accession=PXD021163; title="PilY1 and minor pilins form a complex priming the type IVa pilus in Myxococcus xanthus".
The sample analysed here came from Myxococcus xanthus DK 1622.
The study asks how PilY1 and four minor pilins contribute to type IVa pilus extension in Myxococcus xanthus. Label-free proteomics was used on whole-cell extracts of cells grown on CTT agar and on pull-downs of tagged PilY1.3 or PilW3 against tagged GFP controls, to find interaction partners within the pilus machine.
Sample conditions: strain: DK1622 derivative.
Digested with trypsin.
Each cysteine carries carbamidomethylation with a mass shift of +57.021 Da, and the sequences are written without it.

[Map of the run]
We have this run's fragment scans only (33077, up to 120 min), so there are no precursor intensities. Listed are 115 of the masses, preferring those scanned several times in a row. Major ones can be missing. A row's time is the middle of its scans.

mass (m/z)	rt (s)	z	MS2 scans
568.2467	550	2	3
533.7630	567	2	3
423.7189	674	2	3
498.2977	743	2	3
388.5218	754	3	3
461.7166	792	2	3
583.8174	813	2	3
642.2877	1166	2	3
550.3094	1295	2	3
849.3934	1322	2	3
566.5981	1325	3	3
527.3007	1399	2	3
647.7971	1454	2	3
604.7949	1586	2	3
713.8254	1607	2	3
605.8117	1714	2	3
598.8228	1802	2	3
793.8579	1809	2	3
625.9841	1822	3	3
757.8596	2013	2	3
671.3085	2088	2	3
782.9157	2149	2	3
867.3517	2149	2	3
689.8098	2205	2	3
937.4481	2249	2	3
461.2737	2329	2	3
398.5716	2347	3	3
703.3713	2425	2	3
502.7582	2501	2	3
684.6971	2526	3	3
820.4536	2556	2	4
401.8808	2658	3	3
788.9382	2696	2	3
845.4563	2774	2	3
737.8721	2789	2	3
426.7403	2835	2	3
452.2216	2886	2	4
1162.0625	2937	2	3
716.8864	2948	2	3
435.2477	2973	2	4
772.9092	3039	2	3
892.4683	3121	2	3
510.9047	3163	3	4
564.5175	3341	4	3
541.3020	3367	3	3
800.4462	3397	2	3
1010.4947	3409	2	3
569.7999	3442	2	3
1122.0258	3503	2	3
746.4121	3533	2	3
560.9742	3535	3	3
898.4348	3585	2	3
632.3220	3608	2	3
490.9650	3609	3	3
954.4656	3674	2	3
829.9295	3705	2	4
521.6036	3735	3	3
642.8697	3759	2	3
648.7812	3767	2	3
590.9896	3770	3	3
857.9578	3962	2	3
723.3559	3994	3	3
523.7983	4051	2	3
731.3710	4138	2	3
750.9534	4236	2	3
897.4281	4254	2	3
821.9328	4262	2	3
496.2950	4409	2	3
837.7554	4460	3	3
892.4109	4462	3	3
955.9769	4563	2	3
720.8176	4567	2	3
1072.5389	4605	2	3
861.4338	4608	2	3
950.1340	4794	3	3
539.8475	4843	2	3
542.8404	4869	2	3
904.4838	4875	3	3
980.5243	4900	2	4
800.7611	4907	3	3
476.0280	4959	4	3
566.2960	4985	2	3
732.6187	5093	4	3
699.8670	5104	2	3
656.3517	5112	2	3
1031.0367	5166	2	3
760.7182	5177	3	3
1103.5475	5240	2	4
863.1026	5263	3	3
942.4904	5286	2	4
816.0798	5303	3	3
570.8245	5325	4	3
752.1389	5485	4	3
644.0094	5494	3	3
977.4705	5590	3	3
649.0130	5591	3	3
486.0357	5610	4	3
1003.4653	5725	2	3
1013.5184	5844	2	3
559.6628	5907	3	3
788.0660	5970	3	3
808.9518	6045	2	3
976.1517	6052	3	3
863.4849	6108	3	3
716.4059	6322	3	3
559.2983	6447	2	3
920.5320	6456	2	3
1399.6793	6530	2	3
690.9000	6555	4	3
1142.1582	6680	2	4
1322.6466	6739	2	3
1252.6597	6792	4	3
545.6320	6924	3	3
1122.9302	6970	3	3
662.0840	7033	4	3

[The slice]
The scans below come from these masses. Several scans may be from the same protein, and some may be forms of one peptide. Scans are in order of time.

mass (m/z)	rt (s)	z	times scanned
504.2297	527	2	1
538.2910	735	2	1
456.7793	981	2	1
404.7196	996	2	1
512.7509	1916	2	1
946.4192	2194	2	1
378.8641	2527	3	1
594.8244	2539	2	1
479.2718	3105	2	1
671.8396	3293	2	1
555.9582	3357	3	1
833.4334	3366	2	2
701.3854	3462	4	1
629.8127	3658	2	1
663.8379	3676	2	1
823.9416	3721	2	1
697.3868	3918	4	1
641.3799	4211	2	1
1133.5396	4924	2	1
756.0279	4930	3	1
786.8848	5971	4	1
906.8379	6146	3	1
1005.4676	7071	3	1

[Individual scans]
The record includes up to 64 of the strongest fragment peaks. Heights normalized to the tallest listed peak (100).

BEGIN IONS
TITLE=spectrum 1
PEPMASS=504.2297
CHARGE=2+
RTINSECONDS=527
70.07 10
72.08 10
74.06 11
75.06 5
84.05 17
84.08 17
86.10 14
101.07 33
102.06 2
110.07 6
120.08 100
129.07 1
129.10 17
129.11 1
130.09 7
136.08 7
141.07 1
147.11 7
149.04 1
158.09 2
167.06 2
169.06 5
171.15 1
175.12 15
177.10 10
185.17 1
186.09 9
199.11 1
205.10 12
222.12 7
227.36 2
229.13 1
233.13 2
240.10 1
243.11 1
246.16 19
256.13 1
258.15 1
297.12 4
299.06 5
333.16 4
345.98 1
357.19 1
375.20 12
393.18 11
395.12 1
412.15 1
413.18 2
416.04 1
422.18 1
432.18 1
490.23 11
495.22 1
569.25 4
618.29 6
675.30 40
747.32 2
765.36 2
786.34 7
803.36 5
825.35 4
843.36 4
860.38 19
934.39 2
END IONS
Proposed sequence: FGQGQDEAR
Chance of being right: 99%
What each peak is:
imm E-H2O 84.05
imm Q 101.07
imm E 102.06
imm F 120.08
imm R 129.11
y1-NH3+ 158.09
y1+ 175.12
a2+ 177.10
int(GQ) 186.09
b2+ 205.10
y2-NH3+ 229.13
int(GQG) 243.11
y2+ 246.16
b3+ 333.16
y3-H2O+ 357.19
y3+ 375.20
y7-H2O++ 393.18
y8-NH3++ 422.18
y4+ 490.23
prec-H2O++ 495.22
y5+ 618.29
y6+ 675.30
y7-NH3+ 786.34
y7+ 803.36
y8-NH3+ 843.36
y8+ 860.38

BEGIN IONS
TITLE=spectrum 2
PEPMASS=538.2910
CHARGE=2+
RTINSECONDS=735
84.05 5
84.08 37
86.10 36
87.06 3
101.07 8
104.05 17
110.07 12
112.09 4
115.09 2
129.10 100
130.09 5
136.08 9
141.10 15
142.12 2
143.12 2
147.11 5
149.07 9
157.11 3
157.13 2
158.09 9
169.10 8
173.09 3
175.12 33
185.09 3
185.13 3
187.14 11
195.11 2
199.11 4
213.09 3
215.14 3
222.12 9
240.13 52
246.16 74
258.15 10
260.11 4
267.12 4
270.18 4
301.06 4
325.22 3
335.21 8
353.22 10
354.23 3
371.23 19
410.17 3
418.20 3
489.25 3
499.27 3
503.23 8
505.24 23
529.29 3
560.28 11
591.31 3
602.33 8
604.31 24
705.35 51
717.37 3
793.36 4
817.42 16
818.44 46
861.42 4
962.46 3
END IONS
Proposed sequence: EKLTVSGDAR
Chance of being right: 99%
What each peak is:
imm E-H2O 84.05
imm K-NH3 84.08
imm L/I 86.10
imm R-NH3 112.09
y1-H2O+ 157.11
y1-NH3+ 158.09
y1+ 175.12
int(LT-CO) 187.14
int(LT) 215.14
b2-H2O+ 240.13
y2+ 246.16
b2+ 258.15
b3-H2O+ 353.22
b3+ 371.23
y4+ 418.20
y5+ 505.24
prec-H2O++ 529.29
y6+ 604.31
y7+ 705.35
y8+ 818.44

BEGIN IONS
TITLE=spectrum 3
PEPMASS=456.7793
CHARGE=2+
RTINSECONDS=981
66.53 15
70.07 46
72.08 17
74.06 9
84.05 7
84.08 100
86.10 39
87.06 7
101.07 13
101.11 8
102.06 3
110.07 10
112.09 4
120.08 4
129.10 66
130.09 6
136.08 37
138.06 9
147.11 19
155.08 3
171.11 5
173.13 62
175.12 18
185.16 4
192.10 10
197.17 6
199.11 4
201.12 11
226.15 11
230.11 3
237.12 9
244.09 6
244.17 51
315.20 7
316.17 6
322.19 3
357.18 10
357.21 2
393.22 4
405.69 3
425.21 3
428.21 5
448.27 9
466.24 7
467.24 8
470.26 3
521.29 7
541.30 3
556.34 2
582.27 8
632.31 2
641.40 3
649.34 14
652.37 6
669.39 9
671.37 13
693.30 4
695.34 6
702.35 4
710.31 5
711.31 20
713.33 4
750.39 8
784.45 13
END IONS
Proposed sequence: KLDQLAPK
Chance of being right: 99%
What each peak is:
imm P 70.07
imm Q-NH3 84.05
imm K-NH3 84.08
imm L/I 86.10
imm Q 101.07
a1+ 101.11
y1-H2O+ 129.10
y1-NH3+ 130.09
y1+ 147.11
y2-H2O+ 226.15
y2+ 244.17
y3+ 315.20
int(LDQ) 357.18
b3+ 357.21
int(DQLA) 428.21
prec-NH3++ 448.27
int(LDQL) 470.26
y5+ 556.34
a6+ 641.40
b6-NH3+ 652.37
b6+ 669.39
y6+ 671.37
y7+ 784.45
Another precursor seems to contribute: YTQQAFR, charge 2, m/z 457.23; its peaks: y1+ 175.12, y2+ 322.19, y3+ 393.22, y4+ 521.29, y5+ 649.34, y6+ 750.39

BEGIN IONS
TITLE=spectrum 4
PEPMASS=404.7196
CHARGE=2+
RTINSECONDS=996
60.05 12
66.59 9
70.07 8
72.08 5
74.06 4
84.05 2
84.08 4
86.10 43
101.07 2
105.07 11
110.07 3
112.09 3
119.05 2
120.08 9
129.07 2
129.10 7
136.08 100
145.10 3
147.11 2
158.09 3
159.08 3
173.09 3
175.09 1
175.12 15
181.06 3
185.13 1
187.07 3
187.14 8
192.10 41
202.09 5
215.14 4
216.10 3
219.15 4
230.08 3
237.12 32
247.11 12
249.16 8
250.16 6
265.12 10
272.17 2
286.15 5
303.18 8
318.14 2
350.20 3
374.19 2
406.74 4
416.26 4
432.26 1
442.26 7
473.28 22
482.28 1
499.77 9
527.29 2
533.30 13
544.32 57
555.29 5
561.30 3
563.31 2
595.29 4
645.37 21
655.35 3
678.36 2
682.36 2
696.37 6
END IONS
Proposed sequence: YTAGLGAR
Chance of being right: 99%
What each peak is:
imm T 74.06
imm L/I 86.10
int(AG-CO) 101.07
imm R-NH3 112.09
int(AG) 129.07
imm Y 136.08
int(TA-CO) 145.10
y1-NH3+ 158.09
int(TA) 173.09
y1+ 175.12
a2+ 237.12
b2-H2O+ 247.11
b2+ 265.12
y3-NH3+ 286.15
y3+ 303.18
b3-H2O+ 318.14
y4+ 416.26
y5+ 473.28
y6-NH3+ 527.29
y6+ 544.32
y7+ 645.37

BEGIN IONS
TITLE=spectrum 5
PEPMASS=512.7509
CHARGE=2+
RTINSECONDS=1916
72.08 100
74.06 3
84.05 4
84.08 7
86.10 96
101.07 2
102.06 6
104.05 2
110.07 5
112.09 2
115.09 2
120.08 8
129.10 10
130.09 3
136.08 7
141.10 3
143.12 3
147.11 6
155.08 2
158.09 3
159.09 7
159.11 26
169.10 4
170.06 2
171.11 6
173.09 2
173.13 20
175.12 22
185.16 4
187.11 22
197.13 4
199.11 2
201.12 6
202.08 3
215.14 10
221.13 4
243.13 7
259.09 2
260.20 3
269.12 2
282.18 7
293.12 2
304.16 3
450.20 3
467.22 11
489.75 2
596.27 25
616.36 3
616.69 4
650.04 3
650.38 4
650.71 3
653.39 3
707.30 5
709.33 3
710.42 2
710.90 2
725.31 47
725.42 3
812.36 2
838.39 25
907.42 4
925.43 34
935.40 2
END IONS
Proposed sequence: VSIEEYER
Chance of being right: 99%
What each peak is:
imm V 72.08
imm E-H2O 84.05
imm L/I 86.10
imm E 102.06
imm R-NH3 112.09
imm Y 136.08
y1-NH3+ 158.09
a2+ 159.11
b2-H2O+ 169.10
int(SI-CO) 173.13
y1+ 175.12
b2+ 187.11
int(SI) 201.12
int(IE-CO) 215.14
int(IE) 243.13
int(EE) 259.09
b3-H2O+ 282.18
int(EY) 293.12
y2+ 304.16
y3-NH3+ 450.20
y3+ 467.22
y4+ 596.27
y5-H2O+ 707.30
y5+ 725.31
y6+ 838.39
y7-H2O+ 907.42
y7+ 925.43

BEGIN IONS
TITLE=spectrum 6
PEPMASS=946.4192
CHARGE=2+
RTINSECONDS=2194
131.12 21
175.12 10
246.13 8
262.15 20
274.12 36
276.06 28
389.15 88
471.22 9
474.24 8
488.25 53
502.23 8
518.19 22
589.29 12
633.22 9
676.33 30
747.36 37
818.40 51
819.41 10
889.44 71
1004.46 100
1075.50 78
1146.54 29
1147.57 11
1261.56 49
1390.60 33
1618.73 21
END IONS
Proposed sequence: LCDLEDAADAAASTPESR
Chance of being right: 99%
What each peak is:
y1+ 175.12
a2+ 246.13
y2+ 262.15
b2+ 274.12
int(CD) 276.06
b3+ 389.15
y4-NH3+ 471.22
a4+ 474.24
y4+ 488.25
b4+ 502.23
int(CDLE) 518.19
y5+ 589.29
y6+ 676.33
y7+ 747.36
y8+ 818.40
y9+ 889.44
y10+ 1004.46
y11+ 1075.50
y12+ 1146.54
y13+ 1261.56
y14+ 1390.60
y16+ 1618.73

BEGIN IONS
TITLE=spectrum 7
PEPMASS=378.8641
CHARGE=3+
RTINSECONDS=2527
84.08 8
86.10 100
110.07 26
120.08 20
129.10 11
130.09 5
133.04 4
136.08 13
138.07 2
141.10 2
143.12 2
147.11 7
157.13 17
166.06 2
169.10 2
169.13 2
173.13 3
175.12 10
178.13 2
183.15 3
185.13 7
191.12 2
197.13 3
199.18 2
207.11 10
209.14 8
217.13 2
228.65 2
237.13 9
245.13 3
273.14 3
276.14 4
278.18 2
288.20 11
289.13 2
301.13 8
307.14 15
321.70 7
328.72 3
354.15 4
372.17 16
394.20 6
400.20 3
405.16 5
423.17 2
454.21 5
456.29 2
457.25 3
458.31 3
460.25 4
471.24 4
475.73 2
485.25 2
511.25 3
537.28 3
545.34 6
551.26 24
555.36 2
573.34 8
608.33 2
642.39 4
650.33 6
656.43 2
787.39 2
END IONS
Proposed sequence: IAYHVPFCK
Chance of being right: 99%
What each peak is:
imm K-NH3 84.08
imm L/I 86.10
imm H 110.07
imm F 120.08
y1-H2O+ 129.10
y1-NH3+ 130.09
imm C(cam) 133.04
imm Y 136.08
y1+ 147.11
a2+ 157.13
int(VP-CO) 169.13
b2+ 185.13
int(VP) 197.13
int(HV-CO) 209.14
int(PF-CO) 217.13
int(HV) 237.13
int(PF) 245.13
int(YH-CO) 273.14
y4++ 276.14
y2-H2O+ 289.13
int(YH) 301.13
y2+ 307.14
int(AYH) 372.17
y6++ 394.20
int(YHV) 400.20
int(PFC) 405.16
y3+ 454.21
a4+ 457.25
int(AYHV) 471.24
y7++ 475.73
b4+ 485.25
y8++ 511.25
y4+ 551.26
y5+ 650.33
y6+ 787.39

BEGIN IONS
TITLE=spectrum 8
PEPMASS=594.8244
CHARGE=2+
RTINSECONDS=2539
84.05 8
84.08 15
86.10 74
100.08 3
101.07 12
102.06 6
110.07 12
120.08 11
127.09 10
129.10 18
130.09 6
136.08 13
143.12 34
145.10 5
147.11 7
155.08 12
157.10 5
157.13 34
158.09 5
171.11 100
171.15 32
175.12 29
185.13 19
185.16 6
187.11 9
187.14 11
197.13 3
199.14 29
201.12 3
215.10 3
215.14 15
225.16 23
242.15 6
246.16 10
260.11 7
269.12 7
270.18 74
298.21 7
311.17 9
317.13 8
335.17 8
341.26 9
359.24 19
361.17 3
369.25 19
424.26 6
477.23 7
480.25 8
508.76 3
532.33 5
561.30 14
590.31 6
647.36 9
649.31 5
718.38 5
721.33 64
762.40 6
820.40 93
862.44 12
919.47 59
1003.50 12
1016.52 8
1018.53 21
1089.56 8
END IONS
Proposed sequence: VAVVVCSDIAR
Chance of being right: 99%
What each peak is:
imm L/I 86.10
a2+ 143.12
int(IA-CO) 157.13
y1-NH3+ 158.09
b2+ 171.11
int(VV-CO) 171.15
y1+ 175.12
int(IA) 185.13
int(VV) 199.14
y2+ 246.16
int(VC) 260.11
b3+ 270.18
int(VVV) 298.21
a4+ 341.26
y3+ 359.24
y6++ 361.17
b4+ 369.25
y5+ 561.30
y6+ 721.33
y7+ 820.40
y8+ 919.47
y9+ 1018.53
y10+ 1089.56

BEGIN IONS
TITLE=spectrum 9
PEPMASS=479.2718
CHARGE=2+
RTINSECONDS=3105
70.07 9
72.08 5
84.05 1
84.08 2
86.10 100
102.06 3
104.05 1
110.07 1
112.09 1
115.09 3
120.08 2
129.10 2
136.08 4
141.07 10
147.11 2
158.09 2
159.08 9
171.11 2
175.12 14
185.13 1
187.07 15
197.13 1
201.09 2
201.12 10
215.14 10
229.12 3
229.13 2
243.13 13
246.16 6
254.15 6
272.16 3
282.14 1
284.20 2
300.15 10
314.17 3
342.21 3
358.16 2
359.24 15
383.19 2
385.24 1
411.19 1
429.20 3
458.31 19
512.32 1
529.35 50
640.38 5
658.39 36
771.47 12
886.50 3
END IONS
Proposed sequence: ADLEAVLAR
Chance of being right: 99%
What each peak is:
imm V 72.08
imm E-H2O 84.05
imm L/I 86.10
imm E 102.06
imm R-NH3 112.09
y1-NH3+ 158.09
a2+ 159.08
int(AV) 171.11
y1+ 175.12
int(LA) 185.13
b2+ 187.07
int(EA) 201.09
int(DL-CO) 201.12
int(LE-CO) 215.14
int(DL) 229.12
y2-NH3+ 229.13
int(LE) 243.13
y2+ 246.16
a3+ 272.16
b3-H2O+ 282.14
int(AVL) 284.20
b3+ 300.15
int(LEA) 314.17
y3-NH3+ 342.21
int(DLE) 358.16
y3+ 359.24
b4-H2O+ 411.19
b4+ 429.20
y4+ 458.31
y5-NH3+ 512.32
y5+ 529.35
y6-H2O+ 640.38
y6+ 658.39
y7+ 771.47
y8+ 886.50

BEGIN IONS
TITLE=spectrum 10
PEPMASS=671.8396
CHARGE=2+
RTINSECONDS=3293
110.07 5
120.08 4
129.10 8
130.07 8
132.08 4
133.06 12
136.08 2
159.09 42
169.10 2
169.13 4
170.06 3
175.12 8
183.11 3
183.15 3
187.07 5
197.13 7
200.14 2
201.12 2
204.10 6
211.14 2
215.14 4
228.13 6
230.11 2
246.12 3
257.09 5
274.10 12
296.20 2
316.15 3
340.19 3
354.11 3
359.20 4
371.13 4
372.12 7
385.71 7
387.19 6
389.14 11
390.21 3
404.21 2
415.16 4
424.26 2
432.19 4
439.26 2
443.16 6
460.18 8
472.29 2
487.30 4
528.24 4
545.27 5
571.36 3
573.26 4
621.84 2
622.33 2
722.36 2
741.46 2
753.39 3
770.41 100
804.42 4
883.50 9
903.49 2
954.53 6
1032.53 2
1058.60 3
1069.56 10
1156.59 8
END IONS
Proposed sequence: WSDALPGEQLAR
Chance of being right: 99%
What each peak is:
imm W 159.09
y1+ 175.12
int(LP-CO) 183.15
int(DA) 187.07
int(LP) 211.14
a2+ 246.12
b3-H2O+ 371.13
y7++ 385.71
int(SDAL) 387.19
b3+ 389.14
a4+ 432.19
b4+ 460.18
y4+ 487.30
a5+ 545.27
b5+ 573.26
y7-NH3+ 753.39
y7+ 770.41
y8+ 883.50
y9+ 954.53
y10+ 1069.56
y11+ 1156.59
Another precursor seems to contribute: VPLEVSGGVTLDR, charge 2, m/z 671.37; its peaks: b2+ 197.13, b4+ 439.26, y8+ 804.42, y9+ 903.49, y10+ 1032.53

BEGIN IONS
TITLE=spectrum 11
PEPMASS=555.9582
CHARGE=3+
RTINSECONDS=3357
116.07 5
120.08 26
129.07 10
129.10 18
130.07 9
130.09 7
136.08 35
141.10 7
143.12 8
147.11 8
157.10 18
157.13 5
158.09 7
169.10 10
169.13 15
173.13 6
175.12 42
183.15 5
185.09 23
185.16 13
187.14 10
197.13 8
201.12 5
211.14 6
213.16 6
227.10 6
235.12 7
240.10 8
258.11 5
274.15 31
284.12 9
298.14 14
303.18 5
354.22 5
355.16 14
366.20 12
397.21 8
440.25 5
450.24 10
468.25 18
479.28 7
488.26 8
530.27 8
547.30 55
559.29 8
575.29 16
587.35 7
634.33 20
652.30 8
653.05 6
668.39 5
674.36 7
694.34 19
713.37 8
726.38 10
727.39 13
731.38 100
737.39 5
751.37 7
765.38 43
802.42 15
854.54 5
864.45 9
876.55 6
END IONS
Proposed sequence: LPADAPEAVAPSPGAFR
Chance of being right: 99%
What each peak is:
imm F 120.08
int(GA) 129.07
int(PA-CO) 141.10
int(PS-CO) 157.10
y1-NH3+ 158.09
int(PA) 169.10
y1+ 175.12
a2+ 183.15
int(PS) 185.09
b2+ 211.14
int(PE) 227.10
int(ADA) 258.11
y5++ 274.15
int(PAD) 284.12
int(APE) 298.14
int(PADA) 355.16
y7++ 366.20
b4+ 397.21
a5+ 440.25
y4+ 450.24
b5+ 468.25
y5-NH3+ 530.27
y5+ 547.30
y6+ 634.33
b7+ 694.34
y7-H2O+ 713.37
y7+ 731.38
b8+ 765.38
y8+ 802.42
b9+ 864.45

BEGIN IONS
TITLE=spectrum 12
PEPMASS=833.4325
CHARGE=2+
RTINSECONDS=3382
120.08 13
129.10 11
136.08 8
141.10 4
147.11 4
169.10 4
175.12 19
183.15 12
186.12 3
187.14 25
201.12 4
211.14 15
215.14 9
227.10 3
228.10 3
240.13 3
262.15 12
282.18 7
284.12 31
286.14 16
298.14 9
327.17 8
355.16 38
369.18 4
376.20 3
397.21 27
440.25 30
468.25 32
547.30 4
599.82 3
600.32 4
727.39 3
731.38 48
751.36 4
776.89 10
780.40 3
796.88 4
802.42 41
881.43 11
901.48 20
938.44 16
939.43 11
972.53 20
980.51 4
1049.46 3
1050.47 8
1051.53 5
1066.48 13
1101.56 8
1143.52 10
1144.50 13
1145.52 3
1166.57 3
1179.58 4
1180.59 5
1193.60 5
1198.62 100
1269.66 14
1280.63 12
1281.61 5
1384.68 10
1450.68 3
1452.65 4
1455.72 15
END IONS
Same neutral mass as scan 11, in a different charge state and at about the same time. Recurring here: that scan's b2+, b4+, b5+, y1+, y5+, y7+ and y8+.
Proposed sequence: LPADAPEAVAPSPGAFR
Chance of being right: 99%
What each peak is:
imm F 120.08
int(PA-CO) 141.10
int(PA) 169.10
y1+ 175.12
a2+ 183.15
b2+ 211.14
int(PE) 227.10
b3+ 282.18
int(PAD) 284.12
int(APE) 298.14
int(PADA) 355.16
int(APEA) 369.18
y3-NH3+ 376.20
b4+ 397.21
a5+ 440.25
b5+ 468.25
y5+ 547.30
y12++ 599.82
y12++ M+1 600.32
y7+ 731.38
y16++ 776.89
y8+ 802.42
y9+ 901.48
y10+ 972.53
y11+ 1101.56
y12+ 1198.62
y13+ 1269.66
y14+ 1384.68
y15+ 1455.72

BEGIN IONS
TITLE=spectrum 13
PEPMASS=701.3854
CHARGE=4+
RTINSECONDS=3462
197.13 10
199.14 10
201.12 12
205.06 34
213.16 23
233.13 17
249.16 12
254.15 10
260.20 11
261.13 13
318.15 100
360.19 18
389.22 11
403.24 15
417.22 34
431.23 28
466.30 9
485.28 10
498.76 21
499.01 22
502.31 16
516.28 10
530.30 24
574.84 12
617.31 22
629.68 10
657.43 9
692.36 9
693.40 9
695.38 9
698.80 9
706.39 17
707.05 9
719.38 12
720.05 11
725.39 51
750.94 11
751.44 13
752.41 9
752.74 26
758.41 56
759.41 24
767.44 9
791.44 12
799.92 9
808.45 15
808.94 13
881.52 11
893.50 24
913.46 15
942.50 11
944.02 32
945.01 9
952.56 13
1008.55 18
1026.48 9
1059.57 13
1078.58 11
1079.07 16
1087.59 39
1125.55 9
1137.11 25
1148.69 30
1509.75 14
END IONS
Proposed sequence: IGM[Oxidation]LVVGTETGIDHSKPVASHVQGLLK
Chance of being right: 99%
What each peak is:
int(PV) 197.13
int(VV) 199.14
int(GM[Oxidation]) 205.06
int(LV) 213.16
int(M[Oxidation]L-CO) 233.13
b3-CH4SO+ 254.15
y2+ 260.20
int(M[Oxidation]L) 261.13
b3+ 318.15
int(M[Oxidation]LV) 360.19
a4+ 403.24
int(GM[Oxidation]LV) 417.22
b4+ 431.23
b5-CH4SO+ 466.30
a5+ 502.31
b5+ 530.30
y11++ 574.84
y18+++ 629.68
y6+ 657.43
y20+++ 706.39
y21+++ 725.39
y14++ 750.94
y14++ M+1 751.44
y22+++ 758.41
y23+++ 791.44
y15++ 808.45
y8+ 881.52
y17++ 893.50
y18++ 944.02
y9+ 952.56
y19++ 1008.55
y21-H2O++ 1078.58
y21-NH3++ 1079.07
y21++ 1087.59
y22++ 1137.11
y11+ 1148.69

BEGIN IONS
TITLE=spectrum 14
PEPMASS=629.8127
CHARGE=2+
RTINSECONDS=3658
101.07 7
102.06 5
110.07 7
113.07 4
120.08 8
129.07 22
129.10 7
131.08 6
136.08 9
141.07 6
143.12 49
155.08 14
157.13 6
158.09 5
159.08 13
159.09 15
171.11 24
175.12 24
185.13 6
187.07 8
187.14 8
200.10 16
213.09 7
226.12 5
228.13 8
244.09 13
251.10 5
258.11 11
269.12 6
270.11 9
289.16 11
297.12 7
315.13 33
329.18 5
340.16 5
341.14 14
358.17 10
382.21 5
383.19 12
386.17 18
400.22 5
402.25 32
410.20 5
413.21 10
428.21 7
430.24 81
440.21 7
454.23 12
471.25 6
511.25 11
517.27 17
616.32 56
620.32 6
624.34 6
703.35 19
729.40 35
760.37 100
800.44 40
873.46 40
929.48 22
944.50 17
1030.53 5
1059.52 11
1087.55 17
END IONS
Proposed sequence: AGADALGWDLGGR
Chance of being right: 99%
What each peak is:
a2+ 101.07
b2+ 129.07
y1-NH3+ 158.09
imm W 159.09
y1+ 175.12
b3+ 200.10
int(GAD) 244.09
int(ADA) 258.11
y3+ 289.16
b4-H2O+ 297.12
b4+ 315.13
a5+ 358.17
b5+ 386.17
y4+ 402.25
y5+ 517.27
y6+ 703.35
y7+ 760.37
y8+ 873.46
y9+ 944.50
y10+ 1059.52
Another precursor seems to contribute: GLGTEALWPASR, charge 2, m/z 629.33; its peaks: b2+ 171.11, b3+ 228.13, b4+ 329.18, y4+ 430.24, y5+ 616.32, y6+ 729.40, y7+ 800.44, y8+ 929.48, y9+ 1030.53, y10+ 1087.55

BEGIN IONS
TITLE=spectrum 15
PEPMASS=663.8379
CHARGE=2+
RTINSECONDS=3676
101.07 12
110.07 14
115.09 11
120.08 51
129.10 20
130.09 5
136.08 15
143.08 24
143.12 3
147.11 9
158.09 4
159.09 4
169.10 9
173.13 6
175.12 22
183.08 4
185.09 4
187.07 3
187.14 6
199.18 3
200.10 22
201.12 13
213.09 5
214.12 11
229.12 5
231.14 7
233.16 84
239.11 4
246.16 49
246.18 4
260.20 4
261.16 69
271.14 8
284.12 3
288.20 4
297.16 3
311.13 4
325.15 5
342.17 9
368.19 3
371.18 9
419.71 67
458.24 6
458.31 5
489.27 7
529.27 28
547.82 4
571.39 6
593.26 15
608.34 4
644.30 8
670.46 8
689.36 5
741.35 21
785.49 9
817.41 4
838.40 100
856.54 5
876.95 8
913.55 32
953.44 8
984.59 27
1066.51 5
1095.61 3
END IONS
Proposed sequence: FLLDPPDAPDAR
Chance of being right: 99%
What each peak is:
imm F 120.08
y1-NH3+ 158.09
int(AP) 169.10
y1+ 175.12
int(DP-CO) 185.09
int(DA) 187.07
int(LD-CO) 201.12
int(DP) 213.09
int(LD) 229.12
a2+ 233.16
y2+ 246.16
b2+ 261.16
int(PDA) 284.12
y7++ 371.18
y8++ 419.71
y4+ 458.24
b4+ 489.27
y5+ 529.27
int(PPDAPD) 593.26
y6+ 644.30
y7+ 741.35
y8+ 838.40
y9+ 953.44
y10+ 1066.51
Another precursor seems to contribute: AAAQAGADVIAVIR, charge 2, m/z 663.38; its peaks: b2+ 143.08, b3+ 214.12, y2+ 288.20, y4+ 458.31, y5+ 571.39, y6+ 670.46, y7+ 785.49, y9+ 913.55, y10+ 984.59

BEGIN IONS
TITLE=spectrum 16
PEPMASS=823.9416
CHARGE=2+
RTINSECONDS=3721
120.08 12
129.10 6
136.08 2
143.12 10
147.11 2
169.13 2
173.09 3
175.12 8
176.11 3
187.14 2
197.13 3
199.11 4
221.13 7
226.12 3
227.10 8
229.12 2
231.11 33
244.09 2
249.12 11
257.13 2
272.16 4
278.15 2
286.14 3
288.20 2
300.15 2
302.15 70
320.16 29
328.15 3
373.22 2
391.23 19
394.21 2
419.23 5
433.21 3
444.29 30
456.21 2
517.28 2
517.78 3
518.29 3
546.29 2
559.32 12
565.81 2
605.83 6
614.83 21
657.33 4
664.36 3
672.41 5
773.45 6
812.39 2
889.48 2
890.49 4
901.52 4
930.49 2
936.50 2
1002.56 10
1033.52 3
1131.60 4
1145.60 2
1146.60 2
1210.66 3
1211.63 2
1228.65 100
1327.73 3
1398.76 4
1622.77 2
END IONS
Proposed sequence: FTAVPETQTLDGVLR
Chance of being right: 99%
What each peak is:
imm F 120.08
int(VP-CO) 169.13
int(TA) 173.09
y1+ 175.12
int(VP) 197.13
int(PE-CO) 199.11
a2+ 221.13
int(PE) 227.10
int(LD) 229.12
b2-H2O+ 231.11
b2+ 249.12
int(TAV) 272.16
int(LDG) 286.14
y2+ 288.20
b3-H2O+ 302.15
b3+ 320.16
int(PET) 328.15
a4+ 391.23
b4+ 419.23
y4+ 444.29
int(PETQ) 456.21
y5+ 559.32
y11-H2O++ 605.83
y11++ 614.83
y12++ 664.36
y6+ 672.41
y7+ 773.45
y8+ 901.52
y9+ 1002.56
y10+ 1131.60
y11-NH3+ 1211.63
y11+ 1228.65
y12+ 1327.73
y13+ 1398.76

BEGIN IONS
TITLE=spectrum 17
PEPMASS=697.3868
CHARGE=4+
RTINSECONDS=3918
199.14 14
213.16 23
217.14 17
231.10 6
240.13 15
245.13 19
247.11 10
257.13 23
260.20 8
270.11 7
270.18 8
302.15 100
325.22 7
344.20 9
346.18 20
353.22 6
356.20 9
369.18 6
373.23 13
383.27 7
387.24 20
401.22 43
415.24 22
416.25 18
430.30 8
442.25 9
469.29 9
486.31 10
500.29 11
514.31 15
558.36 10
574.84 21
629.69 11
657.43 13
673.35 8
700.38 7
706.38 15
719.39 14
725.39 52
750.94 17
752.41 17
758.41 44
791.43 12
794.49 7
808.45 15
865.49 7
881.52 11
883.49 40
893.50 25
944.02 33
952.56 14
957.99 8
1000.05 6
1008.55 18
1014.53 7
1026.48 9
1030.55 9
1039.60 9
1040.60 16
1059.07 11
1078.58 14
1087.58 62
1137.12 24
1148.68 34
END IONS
Relative to scan 13, the neutral mass is about 15.99 Da lighter. Shared peaks include that scan's y18+++, y19++, y20+++, y21++, y21+++, y22++, y22+++ and y23+++. Shifted by that mass: scan 13's b3+ to 302.15, b4+ to 415.24, b5+ to 514.31.
Proposed sequence: IGMLVVGTETGIDHSKPVASHVQGLLK
Chance of being right: 99%
What each peak is:
int(VV) 199.14
int(LV) 213.16
int(ML-CO) 217.14
int(TE) 231.10
int(ML) 245.13
y2+ 260.20
b3+ 302.15
int(KPV) 325.22
int(MLV) 344.20
a4+ 387.24
int(GMLV) 401.22
b4+ 415.24
y4+ 430.30
a5+ 486.31
b5+ 514.31
y5+ 558.36
y11++ 574.84
y18+++ 629.69
y6+ 657.43
y20+++ 706.38
y21+++ 725.39
y14++ 750.94
y22+++ 758.41
y23+++ 791.43
y7+ 794.49
y15++ 808.45
y8+ 881.52
y17++ 893.50
y18++ 944.02
y9+ 952.56
y19++ 1008.55
y20++ 1059.07
y21-H2O++ 1078.58
y21++ 1087.58
y22++ 1137.12
y11+ 1148.68

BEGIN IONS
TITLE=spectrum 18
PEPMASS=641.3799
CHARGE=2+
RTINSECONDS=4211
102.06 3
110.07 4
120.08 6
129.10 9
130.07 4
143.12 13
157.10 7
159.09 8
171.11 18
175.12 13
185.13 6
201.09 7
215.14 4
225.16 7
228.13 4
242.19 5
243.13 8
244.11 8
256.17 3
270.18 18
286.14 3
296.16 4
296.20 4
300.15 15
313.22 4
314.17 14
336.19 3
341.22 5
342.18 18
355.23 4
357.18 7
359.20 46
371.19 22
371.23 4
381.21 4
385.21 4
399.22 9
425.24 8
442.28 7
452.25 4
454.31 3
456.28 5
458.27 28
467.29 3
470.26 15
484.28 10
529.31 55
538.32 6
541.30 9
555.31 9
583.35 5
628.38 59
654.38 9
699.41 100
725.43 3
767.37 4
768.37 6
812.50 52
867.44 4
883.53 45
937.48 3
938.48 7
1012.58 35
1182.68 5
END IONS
Proposed sequence: VGIEALAVAVPSR
Chance of being right: 99%
What each peak is:
imm E 102.06
a2+ 129.10
int(GI-CO) 143.12
b2+ 157.10
int(GI) 171.11
y1+ 175.12
int(AL) 185.13
int(EA) 201.09
int(IE-CO) 215.14
a3+ 242.19
int(IE) 243.13
int(ALA) 256.17
b3+ 270.18
int(IEA-H2O) 296.16
int(GIE) 300.15
int(IEA) 314.17
y3-NH3+ 342.18
int(ALAV) 355.23
y3+ 359.20
int(GIEA) 371.19
a4+ 371.23
b4-H2O+ 381.21
int(EALA) 385.21
b4+ 399.22
b5-H2O+ 452.25
y4+ 458.27
b5+ 470.26
y5+ 529.31
b6+ 583.35
y6+ 628.38
b7+ 654.38
y7+ 699.41
y8+ 812.50
y9+ 883.53
y10+ 1012.58
y12+ 1182.68

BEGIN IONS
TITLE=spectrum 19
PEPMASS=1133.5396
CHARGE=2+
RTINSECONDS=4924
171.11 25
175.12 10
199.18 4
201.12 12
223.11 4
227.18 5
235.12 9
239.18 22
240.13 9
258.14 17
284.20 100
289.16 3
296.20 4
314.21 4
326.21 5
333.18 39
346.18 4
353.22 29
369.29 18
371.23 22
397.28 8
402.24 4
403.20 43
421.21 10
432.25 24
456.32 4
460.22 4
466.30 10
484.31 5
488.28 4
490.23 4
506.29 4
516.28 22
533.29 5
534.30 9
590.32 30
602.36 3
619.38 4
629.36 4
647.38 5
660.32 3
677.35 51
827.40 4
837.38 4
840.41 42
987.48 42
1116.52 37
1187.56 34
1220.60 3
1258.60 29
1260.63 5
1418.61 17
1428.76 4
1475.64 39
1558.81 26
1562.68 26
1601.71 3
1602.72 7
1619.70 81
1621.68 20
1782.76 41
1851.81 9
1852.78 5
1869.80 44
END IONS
Proposed sequence: IGLLSYGSGCAAEFYSGTVGEK
Chance of being right: 99%
What each peak is:
b2+ 171.11
int(LL-CO) 199.18
int(LS) 201.12
int(LL) 227.18
y2-H2O+ 258.14
b3+ 284.20
int(LLS-H2O) 296.20
int(LLS) 314.21
y3+ 333.18
a4+ 369.29
int(GLLS) 371.23
b4+ 397.28
int(LSYG) 421.21
y4+ 432.25
a5+ 456.32
b5-H2O+ 466.30
b5+ 484.31
y5+ 533.29
y6+ 590.32
a6+ 619.38
b6-H2O+ 629.36
b6+ 647.38
y7-NH3+ 660.32
y7+ 677.35
y8+ 840.41
y9+ 987.48
y10+ 1116.52
y11+ 1187.56
y12+ 1258.60
y14+ 1475.64
y15+ 1562.68
y16+ 1619.70
y17+ 1782.76
y18-NH3+ 1852.78
y18+ 1869.80

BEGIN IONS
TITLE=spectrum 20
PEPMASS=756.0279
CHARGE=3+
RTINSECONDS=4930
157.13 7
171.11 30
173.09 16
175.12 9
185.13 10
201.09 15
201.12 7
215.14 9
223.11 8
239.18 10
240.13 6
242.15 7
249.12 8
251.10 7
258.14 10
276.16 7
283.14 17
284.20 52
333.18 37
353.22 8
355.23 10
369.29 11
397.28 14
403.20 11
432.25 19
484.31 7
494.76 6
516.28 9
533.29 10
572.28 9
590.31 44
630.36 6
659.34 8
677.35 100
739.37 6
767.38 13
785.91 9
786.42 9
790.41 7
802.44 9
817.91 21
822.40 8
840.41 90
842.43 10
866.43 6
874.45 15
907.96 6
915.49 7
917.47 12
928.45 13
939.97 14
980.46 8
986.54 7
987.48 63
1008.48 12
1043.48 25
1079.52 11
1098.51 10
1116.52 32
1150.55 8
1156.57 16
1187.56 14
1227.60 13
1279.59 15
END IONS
The same neutral mass as scan 19, in a different charge state and at about the same time. Shared peaks include scan 19's y4+, y5+, y6+, y7+, y8+, y9+, y10+ and y11+.
Proposed sequence: IGLLSYGSGCAAEFYSGTVGEK
Chance of being right: 99%
What each peak is:
b2+ 171.11
int(AE-CO) 173.09
int(AE) 201.09
int(LS) 201.12
int(SY-CO) 223.11
int(SY) 251.10
y2-H2O+ 258.14
y2+ 276.16
b3+ 284.20
y3+ 333.18
a4+ 369.29
b4+ 397.28
y4+ 432.25
b5+ 484.31
y5+ 533.29
y6+ 590.31
y7-H2O+ 659.34
y7+ 677.35
y8-H2O+ 822.40
y8+ 840.41
y9+ 987.48
b10+ 1008.48
b11+ 1079.52
y10-H2O+ 1098.51
y10+ 1116.52
b12+ 1150.55
y11+ 1187.56
b13+ 1279.59

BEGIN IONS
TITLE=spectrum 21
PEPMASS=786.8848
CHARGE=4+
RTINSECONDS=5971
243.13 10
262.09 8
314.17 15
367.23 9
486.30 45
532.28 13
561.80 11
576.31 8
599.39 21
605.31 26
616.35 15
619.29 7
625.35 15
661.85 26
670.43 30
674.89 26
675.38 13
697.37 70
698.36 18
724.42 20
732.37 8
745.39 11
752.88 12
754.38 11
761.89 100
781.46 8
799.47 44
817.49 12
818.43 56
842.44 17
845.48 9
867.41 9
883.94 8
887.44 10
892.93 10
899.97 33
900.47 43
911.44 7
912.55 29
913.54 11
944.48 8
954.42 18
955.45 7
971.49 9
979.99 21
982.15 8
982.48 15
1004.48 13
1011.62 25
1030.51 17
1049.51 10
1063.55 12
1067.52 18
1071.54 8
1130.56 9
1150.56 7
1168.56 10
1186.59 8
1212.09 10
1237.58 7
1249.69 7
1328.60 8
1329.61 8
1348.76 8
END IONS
Proposed sequence: EALVDGHYSITCYLEALSGAYRGWREK
Chance of being right: 99%
What each peak is:
int(LE) 243.13
int(TC) 262.09
b3+ 314.17
y9++ 561.80
y10++ 605.31
y11++ 661.85
y12++ 697.37
y13-H2O++ 752.88
y13++ 761.89
y14++ 818.43
b8-H2O+ 867.41
y15++ 899.97
y15++ M+1 900.47
y23+++ 911.44
b9-H2O+ 954.42
y16++ 979.99
y25+++ 982.15
y25+++ M+1 982.48
y17++ 1030.51
b10-H2O+ 1067.52
y19++ 1130.56
b11-H2O+ 1168.56
b11+ 1186.59
y20++ 1212.09
b12-H2O+ 1328.60
b12-H2O+ M+1 1329.61

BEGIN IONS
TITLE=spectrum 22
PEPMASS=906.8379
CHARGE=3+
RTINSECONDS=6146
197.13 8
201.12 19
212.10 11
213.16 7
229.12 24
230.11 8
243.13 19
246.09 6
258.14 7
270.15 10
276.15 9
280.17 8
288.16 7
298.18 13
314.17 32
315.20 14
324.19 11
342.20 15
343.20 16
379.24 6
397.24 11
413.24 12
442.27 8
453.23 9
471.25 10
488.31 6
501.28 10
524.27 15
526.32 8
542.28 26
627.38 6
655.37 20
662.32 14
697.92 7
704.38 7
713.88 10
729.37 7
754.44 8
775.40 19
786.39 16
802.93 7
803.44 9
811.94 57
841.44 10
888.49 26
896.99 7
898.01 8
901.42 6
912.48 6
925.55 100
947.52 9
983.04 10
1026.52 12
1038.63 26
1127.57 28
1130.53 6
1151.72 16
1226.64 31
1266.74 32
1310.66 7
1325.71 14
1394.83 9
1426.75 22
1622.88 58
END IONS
Proposed sequence: EVLEALVATGLPVTVVTNAHTDLVEK
Chance of being right: 99%
What each peak is:
int(PV) 197.13
a2+ 201.12
int(ATG-H2O) 212.10
int(VL) 213.16
b2+ 229.12
int(ATG) 230.11
int(LE) 243.13
y2-H2O+ 258.14
y2+ 276.15
int(PVT-H2O) 280.17
int(PVT) 298.18
int(LEA) 314.17
b3-H2O+ 324.19
b3+ 342.20
int(ATGL) 343.20
int(PVTV) 397.24
int(VLEA) 413.24
b4-H2O+ 453.23
b4+ 471.25
y4+ 488.31
b5-H2O+ 524.27
b5+ 542.28
a6+ 627.38
b6+ 655.37
y6+ 704.38
y13++ 713.88
b7+ 754.44
y15-H2O++ 802.93
y15-NH3++ 803.44
y15++ 811.94
y7+ 841.44
y17-NH3++ 888.49
y17++ 896.99
y8+ 912.48
y18++ 947.52
y19++ 983.04
y9+ 1026.52
y10+ 1127.57
y11+ 1226.64
y12+ 1325.71
y13+ 1426.75
y15+ 1622.88
Another precursor seems to contribute: ISSMKDLLPILEQVAR, charge 2, m/z 907.02; its peaks: b3+ 288.16, b6+ 662.32, b7+ 775.40, y8+ 925.55, y9+ 1038.63, y10+ 1151.72, y11+ 1266.74, y12+ 1394.83

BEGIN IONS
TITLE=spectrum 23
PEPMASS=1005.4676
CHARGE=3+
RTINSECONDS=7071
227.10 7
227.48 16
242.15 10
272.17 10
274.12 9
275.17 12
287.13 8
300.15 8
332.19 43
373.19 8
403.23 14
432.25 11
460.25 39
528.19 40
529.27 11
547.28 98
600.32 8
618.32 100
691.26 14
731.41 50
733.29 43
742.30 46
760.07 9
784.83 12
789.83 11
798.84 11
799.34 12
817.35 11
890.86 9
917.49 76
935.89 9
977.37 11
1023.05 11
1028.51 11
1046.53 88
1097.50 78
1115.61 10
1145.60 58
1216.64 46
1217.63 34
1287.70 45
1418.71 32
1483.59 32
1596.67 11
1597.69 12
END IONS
Proposed sequence: TYDTQHACYGGTAGLMAAVEWIASGAGAGK
Chance of being right: 99%
What each peak is:
int(AGL) 242.15
int(MAA) 274.12
y3+ 275.17
y4+ 332.19
y5+ 403.23
y6+ 460.25
y7-H2O+ 529.27
y7+ 547.28
y8-H2O+ 600.32
y8+ 618.32
y9+ 731.41
b14-H2O++ 733.29
b14++ 742.30
b15-H2O++ 789.83
b15++ 798.84
b7-H2O+ 799.34
b7+ 817.35
b17-H2O++ 890.86
y10+ 917.49
b8+ 977.37
y11-H2O+ 1028.51
y11+ 1046.53
y12+ 1145.60
y13+ 1216.64
y15+ 1418.71
b14+ 1483.59
b15+ 1596.67

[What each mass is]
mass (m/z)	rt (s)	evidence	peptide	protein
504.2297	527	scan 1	FGQGQDEAR	Conserved domain protein (Q1CWT1)
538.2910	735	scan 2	EKLTVSGDAR	Conserved domain protein (Q1CWT1)
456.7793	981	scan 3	KLDQLAPK	Conserved domain protein (Q1CWT1)
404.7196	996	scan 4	YTAGLGAR	mvaS
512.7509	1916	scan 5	VSIEEYER	mvaS
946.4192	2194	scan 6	LCDLEDAADAAASTPESR	mvaS
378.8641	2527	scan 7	IAYHVPFCK	mvaS
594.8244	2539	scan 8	VAVVVCSDIAR	mvaS
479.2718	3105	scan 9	ADLEAVLAR	mvaS
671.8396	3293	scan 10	WSDALPGEQLAR	mvaS
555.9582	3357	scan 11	LPADAPEAVAPSPGAFR	mvaS
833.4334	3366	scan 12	LPADAPEAVAPSPGAFR	mvaS
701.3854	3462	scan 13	IGM[Oxidation]LVVGTETGIDHSKPVASHVQGLLK	mvaS
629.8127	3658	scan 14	AGADALGWDLGGR	Conserved domain protein (Q1CWT1)
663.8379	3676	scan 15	FLLDPPDAPDAR	Conserved domain protein (Q1CWT1)
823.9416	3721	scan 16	FTAVPETQTLDGVLR	Conserved domain protein (Q1CWT1)
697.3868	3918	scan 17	IGMLVVGTETGIDHSKPVASHVQGLLK	mvaS
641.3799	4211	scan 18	VGIEALAVAVPSR	mvaS
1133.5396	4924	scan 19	IGLLSYGSGCAAEFYSGTVGEK	mvaS
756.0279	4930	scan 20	IGLLSYGSGCAAEFYSGTVGEK	mvaS
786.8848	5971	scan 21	EALVDGHYSITCYLEALSGAYRGWREK	mvaS
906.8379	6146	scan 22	EVLEALVATGLPVTVVTNAHTDLVEK	Conserved domain protein (Q1CWT1)
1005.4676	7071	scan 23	TYDTQHACYGGTAGLMAAVEWIASGAGAGK	mvaS

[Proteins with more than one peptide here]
- Scans 1, 2, 3, 14, 15, 16 and 22: 7 peptides of Conserved domain protein (MXAN_7029, Q1CWT1). These scans cover residues 53-65, 89-97, 123-156, 159-168 and 170-196 of its 282 residues.
- Scans 4, 5, 6, 7, 8, 9, 10, 11, 12, 13, 17, 18, 19, 20, 21 and 23: 13 peptides of Hydroxymethylglutaryl-CoA synthase (mvaS, Q1D4I1). These scans cover residues 5-17, 35-42, 75-101, 108-148, 200-226, 235-255, 266-283, 335-356, 364-372, 376-383 and 387-403 of its 418 residues.